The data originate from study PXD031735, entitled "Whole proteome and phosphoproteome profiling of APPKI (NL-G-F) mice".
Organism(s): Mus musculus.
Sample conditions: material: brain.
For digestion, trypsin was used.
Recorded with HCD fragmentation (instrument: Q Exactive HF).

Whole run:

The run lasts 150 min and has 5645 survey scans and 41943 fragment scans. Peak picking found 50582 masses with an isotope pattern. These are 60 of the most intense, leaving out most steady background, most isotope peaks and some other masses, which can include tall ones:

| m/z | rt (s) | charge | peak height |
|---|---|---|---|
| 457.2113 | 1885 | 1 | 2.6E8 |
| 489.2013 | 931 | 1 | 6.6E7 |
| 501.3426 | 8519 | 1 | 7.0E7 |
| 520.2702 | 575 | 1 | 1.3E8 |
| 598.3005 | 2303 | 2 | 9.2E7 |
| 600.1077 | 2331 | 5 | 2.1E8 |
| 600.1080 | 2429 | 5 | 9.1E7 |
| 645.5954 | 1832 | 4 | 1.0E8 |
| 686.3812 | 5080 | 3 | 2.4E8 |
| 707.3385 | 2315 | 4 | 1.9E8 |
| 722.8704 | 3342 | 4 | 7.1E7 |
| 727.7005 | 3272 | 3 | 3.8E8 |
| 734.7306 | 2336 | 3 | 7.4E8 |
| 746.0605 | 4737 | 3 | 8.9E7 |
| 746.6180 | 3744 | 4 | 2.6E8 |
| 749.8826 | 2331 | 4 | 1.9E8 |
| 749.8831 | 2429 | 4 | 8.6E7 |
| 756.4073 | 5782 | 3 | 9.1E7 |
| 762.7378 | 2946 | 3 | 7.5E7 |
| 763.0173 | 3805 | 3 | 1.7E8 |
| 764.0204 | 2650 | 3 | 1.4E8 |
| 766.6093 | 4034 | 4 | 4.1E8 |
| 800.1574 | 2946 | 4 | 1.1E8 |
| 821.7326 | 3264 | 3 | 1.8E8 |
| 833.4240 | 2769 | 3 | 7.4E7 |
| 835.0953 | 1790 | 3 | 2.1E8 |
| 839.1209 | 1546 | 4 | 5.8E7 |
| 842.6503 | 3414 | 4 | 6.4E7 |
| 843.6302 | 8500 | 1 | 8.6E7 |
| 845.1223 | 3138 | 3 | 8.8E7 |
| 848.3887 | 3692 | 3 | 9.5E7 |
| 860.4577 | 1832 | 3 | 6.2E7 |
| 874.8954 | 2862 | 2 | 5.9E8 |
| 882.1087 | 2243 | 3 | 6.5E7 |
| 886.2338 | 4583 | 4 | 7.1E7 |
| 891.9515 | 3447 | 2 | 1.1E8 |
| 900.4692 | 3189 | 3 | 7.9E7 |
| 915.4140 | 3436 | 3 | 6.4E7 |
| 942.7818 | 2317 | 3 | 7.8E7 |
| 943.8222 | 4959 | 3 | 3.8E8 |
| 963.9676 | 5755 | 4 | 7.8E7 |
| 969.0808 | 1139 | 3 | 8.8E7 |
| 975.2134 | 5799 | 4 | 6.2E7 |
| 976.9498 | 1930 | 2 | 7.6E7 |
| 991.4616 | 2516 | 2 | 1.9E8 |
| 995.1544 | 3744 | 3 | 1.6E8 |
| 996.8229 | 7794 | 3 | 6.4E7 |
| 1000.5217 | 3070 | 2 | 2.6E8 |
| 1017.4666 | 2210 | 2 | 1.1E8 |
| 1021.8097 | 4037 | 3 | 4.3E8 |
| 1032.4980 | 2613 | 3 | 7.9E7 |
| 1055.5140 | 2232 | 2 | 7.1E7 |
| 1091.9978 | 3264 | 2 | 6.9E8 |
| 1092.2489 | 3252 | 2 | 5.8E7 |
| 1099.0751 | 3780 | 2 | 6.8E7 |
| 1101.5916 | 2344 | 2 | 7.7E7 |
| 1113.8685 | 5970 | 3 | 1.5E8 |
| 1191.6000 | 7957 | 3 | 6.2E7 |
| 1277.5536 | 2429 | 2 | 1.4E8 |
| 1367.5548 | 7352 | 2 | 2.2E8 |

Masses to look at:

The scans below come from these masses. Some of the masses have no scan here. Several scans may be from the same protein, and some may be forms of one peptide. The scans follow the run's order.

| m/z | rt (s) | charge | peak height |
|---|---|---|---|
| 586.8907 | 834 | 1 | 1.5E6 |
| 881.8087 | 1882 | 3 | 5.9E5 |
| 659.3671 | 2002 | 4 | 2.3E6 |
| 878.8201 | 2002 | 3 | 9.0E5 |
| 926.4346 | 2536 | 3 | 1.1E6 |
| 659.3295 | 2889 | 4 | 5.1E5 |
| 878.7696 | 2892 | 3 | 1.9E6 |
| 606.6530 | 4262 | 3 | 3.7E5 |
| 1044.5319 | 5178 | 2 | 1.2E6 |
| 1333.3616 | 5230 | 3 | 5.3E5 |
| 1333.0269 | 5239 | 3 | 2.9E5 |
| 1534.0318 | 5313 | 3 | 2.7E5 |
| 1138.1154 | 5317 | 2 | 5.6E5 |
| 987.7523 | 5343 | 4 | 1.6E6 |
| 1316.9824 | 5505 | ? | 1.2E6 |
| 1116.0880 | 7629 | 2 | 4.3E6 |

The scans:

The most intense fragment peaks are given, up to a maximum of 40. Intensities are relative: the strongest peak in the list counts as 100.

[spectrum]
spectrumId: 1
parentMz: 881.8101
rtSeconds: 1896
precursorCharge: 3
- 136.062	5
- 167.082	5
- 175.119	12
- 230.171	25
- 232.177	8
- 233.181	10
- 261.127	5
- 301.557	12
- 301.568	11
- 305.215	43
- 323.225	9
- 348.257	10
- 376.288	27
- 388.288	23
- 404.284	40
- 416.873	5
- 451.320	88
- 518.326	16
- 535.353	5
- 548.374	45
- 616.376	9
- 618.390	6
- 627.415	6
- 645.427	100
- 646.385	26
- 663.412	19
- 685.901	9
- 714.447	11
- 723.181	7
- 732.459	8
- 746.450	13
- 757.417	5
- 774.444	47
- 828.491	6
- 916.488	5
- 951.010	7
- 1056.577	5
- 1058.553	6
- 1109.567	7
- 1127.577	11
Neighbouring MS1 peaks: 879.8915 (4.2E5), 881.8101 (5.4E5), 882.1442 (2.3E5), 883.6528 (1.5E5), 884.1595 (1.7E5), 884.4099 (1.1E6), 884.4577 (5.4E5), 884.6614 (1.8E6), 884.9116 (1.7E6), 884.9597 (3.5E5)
ID: [TMTpro]-VNQQPNANDK[TMTpro]NS[Phospho]PPK[TMTpro] (99%)
Peaks accounted for:
ion	m/z
cleaved tag	305.22
a1	376.29
b1	404.28
y1	451.32
b2	518.33
y2	548.37
a3	618.39
y3-H2O	627.42
y3	645.43
b3	646.39
y4-H3PO4	714.45
a4	746.45
b4-NH3	757.42
b4	774.44
y5-H3PO4	828.49
b12-H3PO4++	951.01
b7	1056.58

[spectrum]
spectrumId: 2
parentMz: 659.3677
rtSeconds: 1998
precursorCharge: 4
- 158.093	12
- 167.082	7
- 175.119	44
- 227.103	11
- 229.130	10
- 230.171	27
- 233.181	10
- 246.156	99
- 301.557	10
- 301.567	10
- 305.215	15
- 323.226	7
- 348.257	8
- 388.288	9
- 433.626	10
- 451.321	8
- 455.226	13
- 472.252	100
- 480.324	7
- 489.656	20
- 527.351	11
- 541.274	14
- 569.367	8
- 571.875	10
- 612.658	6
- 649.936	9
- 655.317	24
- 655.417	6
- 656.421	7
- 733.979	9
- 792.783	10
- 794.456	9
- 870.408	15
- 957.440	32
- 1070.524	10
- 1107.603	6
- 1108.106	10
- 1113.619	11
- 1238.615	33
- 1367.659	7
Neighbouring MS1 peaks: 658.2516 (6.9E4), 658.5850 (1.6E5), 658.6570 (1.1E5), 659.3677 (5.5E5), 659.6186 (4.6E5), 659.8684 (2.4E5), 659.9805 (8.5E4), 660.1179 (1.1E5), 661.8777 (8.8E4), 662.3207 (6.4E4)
ID: [TMTpro]-K[TMTpro]K[TMTpro]EPAISSQNS[Phospho]PEAR (99%)
Peaks accounted for:
ion	m/z
y1-NH3	158.09
y1	175.12
EP internal	227.10
y2-NH3	229.13
y2	246.16
cleaved tag	305.22
b3+++	433.63
y4-NH3	455.23
y4	472.25
b5+++	489.66
b6+++	527.35
y5-H3PO4	541.27
b3++	649.94
y6-H3PO4	655.32
b5++	733.98
y8-H3PO4	870.41
y9-H3PO4	957.44
y10-H3PO4	1070.52
y12-H3PO4	1238.62
y13-H3PO4	1367.66

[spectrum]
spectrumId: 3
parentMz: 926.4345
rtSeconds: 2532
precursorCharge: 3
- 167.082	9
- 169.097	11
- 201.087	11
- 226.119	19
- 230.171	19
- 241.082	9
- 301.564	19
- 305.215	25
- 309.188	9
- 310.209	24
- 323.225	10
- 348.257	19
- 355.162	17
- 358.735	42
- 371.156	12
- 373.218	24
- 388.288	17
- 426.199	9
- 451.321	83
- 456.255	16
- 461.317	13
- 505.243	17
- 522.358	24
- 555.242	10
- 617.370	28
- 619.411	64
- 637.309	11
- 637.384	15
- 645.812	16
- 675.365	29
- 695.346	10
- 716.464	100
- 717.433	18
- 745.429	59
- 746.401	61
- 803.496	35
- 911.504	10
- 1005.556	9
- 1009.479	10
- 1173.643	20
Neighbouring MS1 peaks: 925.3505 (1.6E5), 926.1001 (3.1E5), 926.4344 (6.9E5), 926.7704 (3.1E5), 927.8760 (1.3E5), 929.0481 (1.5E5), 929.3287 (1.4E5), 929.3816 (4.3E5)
ID: [TMTpro]-GPSEAPQEAEAEEGATS[Phospho]DGEK[TMTpro] (40%); or [TMTpro]-GPSEAPQEAEAEEGAT[Phospho]SDGEK[TMTpro] (20%)
Peaks accounted for (best match):
ion	m/z
cleaved tag	305.22
y1	451.32
y3	637.38
b4	675.37
b5	746.40

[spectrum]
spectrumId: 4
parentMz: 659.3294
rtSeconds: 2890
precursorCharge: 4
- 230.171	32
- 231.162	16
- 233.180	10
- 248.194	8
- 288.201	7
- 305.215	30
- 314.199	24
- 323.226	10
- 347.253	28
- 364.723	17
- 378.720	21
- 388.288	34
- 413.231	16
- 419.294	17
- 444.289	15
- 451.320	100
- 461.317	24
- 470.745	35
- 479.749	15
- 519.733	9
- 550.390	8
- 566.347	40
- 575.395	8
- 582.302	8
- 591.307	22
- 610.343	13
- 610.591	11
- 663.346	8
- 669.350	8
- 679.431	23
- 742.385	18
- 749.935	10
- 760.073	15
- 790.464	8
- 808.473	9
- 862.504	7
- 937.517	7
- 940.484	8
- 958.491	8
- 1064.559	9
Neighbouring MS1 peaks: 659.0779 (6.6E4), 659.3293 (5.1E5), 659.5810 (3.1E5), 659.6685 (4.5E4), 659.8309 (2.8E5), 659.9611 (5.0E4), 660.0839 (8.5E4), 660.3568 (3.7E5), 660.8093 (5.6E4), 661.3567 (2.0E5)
ID: [TMTpro]-RPS[Phospho]ES[Phospho]DK[TMTpro]EEELDK[TMTpro] (99%)
Peaks accounted for:
ion	m/z
b1++	231.16
cleaved tag	305.22
b3-H3PO4++	314.20
b4-H3PO4++	378.72
y1	451.32
b1	461.32
b6-H3PO4++	519.73
y2	566.35
y3	679.43
y7++	749.94
y4-H2O	790.46
y4	808.47
y5	937.52

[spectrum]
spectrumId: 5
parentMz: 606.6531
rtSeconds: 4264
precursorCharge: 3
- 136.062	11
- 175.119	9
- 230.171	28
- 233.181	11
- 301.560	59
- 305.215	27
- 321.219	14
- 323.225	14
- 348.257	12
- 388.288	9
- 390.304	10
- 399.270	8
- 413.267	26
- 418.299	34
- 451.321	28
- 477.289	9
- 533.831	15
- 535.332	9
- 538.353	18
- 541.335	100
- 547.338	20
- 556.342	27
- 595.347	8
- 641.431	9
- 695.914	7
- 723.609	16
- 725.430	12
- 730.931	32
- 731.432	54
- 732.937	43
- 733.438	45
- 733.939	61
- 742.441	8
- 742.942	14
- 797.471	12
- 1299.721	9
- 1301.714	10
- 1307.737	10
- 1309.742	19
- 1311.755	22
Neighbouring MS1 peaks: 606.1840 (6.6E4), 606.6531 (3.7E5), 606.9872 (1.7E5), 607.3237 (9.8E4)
ID: [TMTpro]-LS[Phospho]S[Phospho]LRASTSK[TMTpro] (90%)
Peaks accounted for:
ion	m/z
cleaved tag	305.22
a1	390.30
b1	418.30
y1	451.32
y6++	477.29
y7++	533.83
y2	538.35
y5	797.47

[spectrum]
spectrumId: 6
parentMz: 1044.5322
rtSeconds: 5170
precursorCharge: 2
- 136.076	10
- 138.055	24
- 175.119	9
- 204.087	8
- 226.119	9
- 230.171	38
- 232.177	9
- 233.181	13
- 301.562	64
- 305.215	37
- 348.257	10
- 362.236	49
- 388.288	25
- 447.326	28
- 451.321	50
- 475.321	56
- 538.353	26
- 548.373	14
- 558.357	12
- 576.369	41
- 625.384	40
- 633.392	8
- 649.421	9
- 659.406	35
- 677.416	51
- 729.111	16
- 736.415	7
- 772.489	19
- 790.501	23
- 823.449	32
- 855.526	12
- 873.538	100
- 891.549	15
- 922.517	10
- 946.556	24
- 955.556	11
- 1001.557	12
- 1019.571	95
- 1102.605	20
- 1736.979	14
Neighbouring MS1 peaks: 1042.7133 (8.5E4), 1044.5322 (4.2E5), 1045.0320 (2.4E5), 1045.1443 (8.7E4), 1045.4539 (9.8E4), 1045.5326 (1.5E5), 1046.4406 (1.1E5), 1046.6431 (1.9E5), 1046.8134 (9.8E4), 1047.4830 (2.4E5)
ID: [TMTpro]-GLTTLT[Phospho]PVS[Phospho]ESSK[TMTpro] (98%)
Peaks accounted for:
ion	m/z
cleaved tag	305.22
b1	362.24
a2	447.33
y1	451.32
b2	475.32
y2	538.35
a3	548.37
b3-H2O	558.36
b3	576.37
y3	625.38
a4	649.42
b4-H2O	659.41
b4	677.42
y4-H2O	736.42
b5-H2O	772.49
b5	790.50
y5-H3PO4	823.45
b6-H3PO4	873.54
y6-H3PO4	922.52
y7-H3PO4	1019.57

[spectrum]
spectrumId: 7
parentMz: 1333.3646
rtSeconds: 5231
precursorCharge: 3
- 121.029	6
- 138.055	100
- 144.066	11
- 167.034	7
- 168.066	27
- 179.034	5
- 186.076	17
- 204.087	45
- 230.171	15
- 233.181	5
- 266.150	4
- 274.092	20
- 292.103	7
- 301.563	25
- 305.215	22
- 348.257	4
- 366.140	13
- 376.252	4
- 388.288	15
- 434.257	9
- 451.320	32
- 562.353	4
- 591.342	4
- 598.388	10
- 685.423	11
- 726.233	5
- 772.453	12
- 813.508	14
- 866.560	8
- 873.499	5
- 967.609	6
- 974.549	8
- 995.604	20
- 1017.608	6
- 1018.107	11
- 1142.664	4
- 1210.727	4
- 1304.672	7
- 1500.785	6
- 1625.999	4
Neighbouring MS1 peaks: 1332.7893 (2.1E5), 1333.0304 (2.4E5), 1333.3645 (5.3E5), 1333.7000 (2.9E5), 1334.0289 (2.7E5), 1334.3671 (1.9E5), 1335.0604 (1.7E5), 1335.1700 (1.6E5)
ID: [TMTpro]-EK[TMTpro]EPTK[TMTpro]PLES[Phospho]PTS[Phospho]PVSNETTSSFK[TMTpro] at M+1 (85%); or [TMTpro]-EK[TMTpro]EPTK[TMTpro]PLES[Phospho]PT[Phospho]SPVSNETTSSFK[TMTpro] at M+1 (10%)
Peaks accounted for (best match):
ion	m/z
cleaved tag	305.22
b1	434.26
y1	451.32
y2	598.39
y3	685.42
y4	772.45
b6++	813.51
b2	866.56
y5	873.50
a3	967.61
y6	974.55
b3	995.60
b10-H3PO4++	1017.61
b10-H3PO4++ M+1	1018.11
y9	1304.67
y11	1500.79
b6	1626.00

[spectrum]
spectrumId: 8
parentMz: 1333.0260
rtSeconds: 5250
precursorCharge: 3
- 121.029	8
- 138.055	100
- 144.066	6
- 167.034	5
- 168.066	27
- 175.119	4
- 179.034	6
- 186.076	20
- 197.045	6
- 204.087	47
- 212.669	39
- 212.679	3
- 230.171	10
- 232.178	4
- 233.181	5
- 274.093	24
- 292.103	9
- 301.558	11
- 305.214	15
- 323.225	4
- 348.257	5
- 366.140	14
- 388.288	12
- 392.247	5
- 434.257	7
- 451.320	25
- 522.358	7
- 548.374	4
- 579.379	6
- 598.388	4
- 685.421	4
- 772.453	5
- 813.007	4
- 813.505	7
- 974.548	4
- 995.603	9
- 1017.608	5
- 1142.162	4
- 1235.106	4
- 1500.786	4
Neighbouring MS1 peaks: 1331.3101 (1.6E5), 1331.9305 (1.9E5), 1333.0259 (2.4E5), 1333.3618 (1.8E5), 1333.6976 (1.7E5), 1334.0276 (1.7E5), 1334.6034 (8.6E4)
ID: [TMTpro]-EK[TMTpro]EPTK[TMTpro]PLES[Phospho]PTS[Phospho]PVSNETTSSFK[TMTpro] (75%); or [TMTpro]-EK[TMTpro]EPTK[TMTpro]PLES[Phospho]PT[Phospho]SPVSNETTSSFK[TMTpro] (5%)
Peaks accounted for (best match):
ion	m/z
cleaved tag	305.21
b1	434.26
y1	451.32
y2	598.39
y3	685.42
y4	772.45
b6++	813.51
y6	974.55
b3	995.60
b10-H3PO4++	1017.61
y11	1500.79

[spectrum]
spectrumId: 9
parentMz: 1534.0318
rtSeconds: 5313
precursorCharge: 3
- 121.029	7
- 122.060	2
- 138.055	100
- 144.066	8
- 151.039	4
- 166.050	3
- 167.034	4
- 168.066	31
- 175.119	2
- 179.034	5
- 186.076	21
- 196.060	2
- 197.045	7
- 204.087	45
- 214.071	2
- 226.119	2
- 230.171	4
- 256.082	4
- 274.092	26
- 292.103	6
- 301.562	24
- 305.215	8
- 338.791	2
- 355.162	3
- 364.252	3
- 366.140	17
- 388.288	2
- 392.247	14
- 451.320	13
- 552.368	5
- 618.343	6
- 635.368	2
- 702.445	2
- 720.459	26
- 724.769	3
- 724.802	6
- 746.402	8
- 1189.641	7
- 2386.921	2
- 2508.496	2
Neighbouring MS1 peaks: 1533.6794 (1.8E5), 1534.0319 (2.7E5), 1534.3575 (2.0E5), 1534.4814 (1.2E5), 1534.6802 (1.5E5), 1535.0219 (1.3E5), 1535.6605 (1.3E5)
ID: [TMTpro]-SPEQPAESDT[Phospho]PSELELSGHGPAAEAS[Phospho]GAAGDPADADPATK[TMTpro] at M+1 (15%); or [TMTpro]-SPEQPAES[Phospho]DT[Phospho]PSELELSGHGPAAEASGAAGDPADADPATK[TMTpro] at M+1 (10%); or [TMTpro]-SPEQPAESDT[Phospho]PSELELS[Phospho]GHGPAAEASGAAGDPADADPATK[TMTpro] at M+1 (10%); or [TMTpro]-SPEQPAESDT[Phospho]PS[Phospho]ELELSGHGPAAEASGAAGDPADADPATK[TMTpro] at M+1 (5%)
Peaks accounted for (best match):
ion	m/z
cleaved tag	305.22
a1	364.25
b1	392.25
y1	451.32
y2	552.37
b3	618.34
y4-H2O	702.45
y4	720.46
b4	746.40
y9	1189.64

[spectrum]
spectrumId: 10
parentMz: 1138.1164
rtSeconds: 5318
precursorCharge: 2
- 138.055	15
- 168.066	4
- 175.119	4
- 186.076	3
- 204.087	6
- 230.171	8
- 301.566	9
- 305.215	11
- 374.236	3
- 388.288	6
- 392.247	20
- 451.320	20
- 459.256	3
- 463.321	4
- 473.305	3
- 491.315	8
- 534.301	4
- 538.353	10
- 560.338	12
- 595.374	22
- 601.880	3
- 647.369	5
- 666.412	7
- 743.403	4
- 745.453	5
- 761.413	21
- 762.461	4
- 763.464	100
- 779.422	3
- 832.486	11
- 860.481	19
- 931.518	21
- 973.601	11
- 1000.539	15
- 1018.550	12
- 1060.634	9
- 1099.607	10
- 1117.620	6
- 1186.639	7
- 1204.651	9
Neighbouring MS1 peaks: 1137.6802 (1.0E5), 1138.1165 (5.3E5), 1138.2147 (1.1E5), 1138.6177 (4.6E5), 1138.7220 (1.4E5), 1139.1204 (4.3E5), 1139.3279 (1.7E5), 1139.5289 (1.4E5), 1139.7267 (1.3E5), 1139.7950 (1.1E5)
ID: [TMTpro]-SVS[Phospho]SNVASVSPIPAGSK[TMTpro] (75%); or [TMTpro]-SVSS[Phospho]NVASVSPIPAGSK[TMTpro] (20%)
Peaks accounted for (best match):
ion	m/z
cleaved tag	305.22
b1	392.25
y1	451.32
a2	463.32
b2-H2O	473.31
b2	491.32
y2	538.35
b3-H3PO4	560.34
y3	595.37
b4-H3PO4	647.37
y4	666.41
y5-H2O	745.45
b5-H3PO4	761.41
y5	763.46
b6-H3PO4	860.48
b7-H3PO4	931.52
y7	973.60
b8-H3PO4	1018.55
y8	1060.63
b9-H3PO4	1117.62
b10-H3PO4	1204.65

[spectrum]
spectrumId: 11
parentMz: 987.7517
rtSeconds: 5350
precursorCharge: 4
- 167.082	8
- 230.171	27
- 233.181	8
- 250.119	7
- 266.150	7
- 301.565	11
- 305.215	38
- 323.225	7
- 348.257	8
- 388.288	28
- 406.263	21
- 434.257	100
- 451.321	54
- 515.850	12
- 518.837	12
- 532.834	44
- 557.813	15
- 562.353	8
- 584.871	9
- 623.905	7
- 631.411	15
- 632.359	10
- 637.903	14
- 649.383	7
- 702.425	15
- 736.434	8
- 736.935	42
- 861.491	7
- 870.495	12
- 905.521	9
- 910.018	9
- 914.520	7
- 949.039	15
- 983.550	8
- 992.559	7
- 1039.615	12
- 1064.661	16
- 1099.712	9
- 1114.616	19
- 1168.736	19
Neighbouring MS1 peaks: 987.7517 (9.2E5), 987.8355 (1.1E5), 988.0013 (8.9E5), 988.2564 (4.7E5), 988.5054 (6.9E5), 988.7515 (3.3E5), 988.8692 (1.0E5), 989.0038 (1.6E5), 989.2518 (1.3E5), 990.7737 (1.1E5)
ID: [TMTpro]-EPTK[TMTpro]PLES[Phospho]PTS[Phospho]PVSNETTSS[Phospho]FK[TMTpro]K[TMTpro] (30%); or [TMTpro]-EPTK[TMTpro]PLES[Phospho]PTSPVS[Phospho]NETTSS[Phospho]FK[TMTpro]K[TMTpro] (5%); or [TMTpro]-EPTK[TMTpro]PLES[Phospho]PTSPVSNETTS[Phospho]S[Phospho]FK[TMTpro]K[TMTpro] (5%); or [TMTpro]-EPTK[TMTpro]PLES[Phospho]PTSPVSNET[Phospho]TSS[Phospho]FK[TMTpro]K[TMTpro] (5%)
Peaks accounted for (best match):
ion	m/z
cleaved tag	305.22
a1	406.26
b1	434.26
y1	451.32
y3++	515.85
b4++	532.83
PTK[TMTpro] internal	631.41
b3	632.36
b6++	637.90
b7++	702.43
b8-H3PO4++	736.94
b4	1064.66
y4-H3PO4	1099.71

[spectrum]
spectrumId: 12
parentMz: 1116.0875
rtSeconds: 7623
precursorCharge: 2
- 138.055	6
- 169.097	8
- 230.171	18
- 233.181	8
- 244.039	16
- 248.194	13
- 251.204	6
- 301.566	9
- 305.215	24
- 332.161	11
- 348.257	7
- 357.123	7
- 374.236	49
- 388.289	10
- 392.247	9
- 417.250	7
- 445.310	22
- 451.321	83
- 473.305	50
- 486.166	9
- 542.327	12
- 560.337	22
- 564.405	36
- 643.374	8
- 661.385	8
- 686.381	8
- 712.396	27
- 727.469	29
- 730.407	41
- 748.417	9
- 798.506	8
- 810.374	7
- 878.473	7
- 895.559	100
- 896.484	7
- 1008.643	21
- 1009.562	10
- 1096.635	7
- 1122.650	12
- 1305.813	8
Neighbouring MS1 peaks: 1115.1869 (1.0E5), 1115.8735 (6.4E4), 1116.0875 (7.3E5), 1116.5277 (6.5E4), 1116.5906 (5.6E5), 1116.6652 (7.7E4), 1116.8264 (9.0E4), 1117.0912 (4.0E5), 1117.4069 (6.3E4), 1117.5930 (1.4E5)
ID: [TMTpro]-S[Phospho]VSTS[Phospho]PSILPAYLK[TMTpro] (65%); or [TMTpro]-SVS[Phospho]TS[Phospho]PSILPAYLK[TMTpro] (15%); or [TMTpro]-S[Phospho]VSTSPS[Phospho]ILPAYLK[TMTpro] (15%)
Peaks accounted for (best match):
ion	m/z
PA internal	169.10
cleaved tag	305.22
PAY internal	332.16
y1	451.32
b2-H3PO4	473.31
b3-H3PO4	560.34
y2	564.41
b4-H3PO4	661.39
y3	727.47
y4	798.51
y5	895.56
y6	1008.64
y9	1305.81

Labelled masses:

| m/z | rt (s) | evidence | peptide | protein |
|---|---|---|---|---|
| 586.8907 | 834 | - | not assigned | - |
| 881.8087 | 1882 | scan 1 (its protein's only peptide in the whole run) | [TMTpro]-VNQQPNANDK[TMTpro]NS[Phospho]PPK[TMTpro] | Usp14 (rests on one peptide) |
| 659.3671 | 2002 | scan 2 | [TMTpro]-K[TMTpro]K[TMTpro]EPAISSQNS[Phospho]PEAR | Tcea1 |
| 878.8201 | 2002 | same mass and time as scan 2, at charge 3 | [TMTpro]-K[TMTpro]K[TMTpro]EPAISSQNS[Phospho]PEAR | Tcea1 |
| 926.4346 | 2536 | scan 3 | [TMTpro]-GPSEAPQEAEAEEGATS[Phospho]DGEK[TMTpro] (only a guess) | Akap12, if the peptide is right |
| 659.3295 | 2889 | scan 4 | [TMTpro]-RPS[Phospho]ES[Phospho]DK[TMTpro]EEELDK[TMTpro] | Akap12 |
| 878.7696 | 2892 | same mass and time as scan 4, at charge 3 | [TMTpro]-RPS[Phospho]ES[Phospho]DK[TMTpro]EEELDK[TMTpro] | Akap12 |
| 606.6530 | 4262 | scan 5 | [TMTpro]-LS[Phospho]S[Phospho]LRASTSK[TMTpro] | Rps6 |
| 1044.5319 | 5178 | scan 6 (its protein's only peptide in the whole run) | [TMTpro]-GLTTLT[Phospho]PVS[Phospho]ESSK[TMTpro] | Slc6a8 (rests on one peptide) |
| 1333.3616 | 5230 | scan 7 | [TMTpro]-EK[TMTpro]EPTK[TMTpro]PLES[Phospho]PTS[Phospho]PVSNETTSSFK[TMTpro] at M+1 (site uncertain) | Akap12 |
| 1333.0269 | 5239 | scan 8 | [TMTpro]-EK[TMTpro]EPTK[TMTpro]PLES[Phospho]PTS[Phospho]PVSNETTSSFK[TMTpro] (site uncertain) | Akap12 |
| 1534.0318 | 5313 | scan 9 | [TMTpro]-SPEQPAESDT[Phospho]PSELELSGHGPAAEAS[Phospho]GAAGDPADADPATK[TMTpro] at M+1 (only a guess) | Akap12, if the peptide is right |
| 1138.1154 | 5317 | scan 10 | [TMTpro]-SVS[Phospho]SNVASVSPIPAGSK[TMTpro] (site uncertain) | Dync1li1 |
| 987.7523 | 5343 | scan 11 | [TMTpro]-EPTK[TMTpro]PLES[Phospho]PTS[Phospho]PVSNETTSS[Phospho]FK[TMTpro]K[TMTpro] (only a guess) | Akap12, if the peptide is right |
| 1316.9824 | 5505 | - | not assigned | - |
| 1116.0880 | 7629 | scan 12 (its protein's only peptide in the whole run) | [TMTpro]-S[Phospho]VSTS[Phospho]PSILPAYLK[TMTpro] (site uncertain) | Gprin3 (rests on one peptide) |

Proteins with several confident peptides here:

- Scans 4, 7 and 8: 2 peptides of A-kinase anchor protein 12 (Akap12, Q9WTQ5). These scans cover residues 261-284 and 611-623 of its 1684 residues. Scans 3, 9 and 11 may belong here too.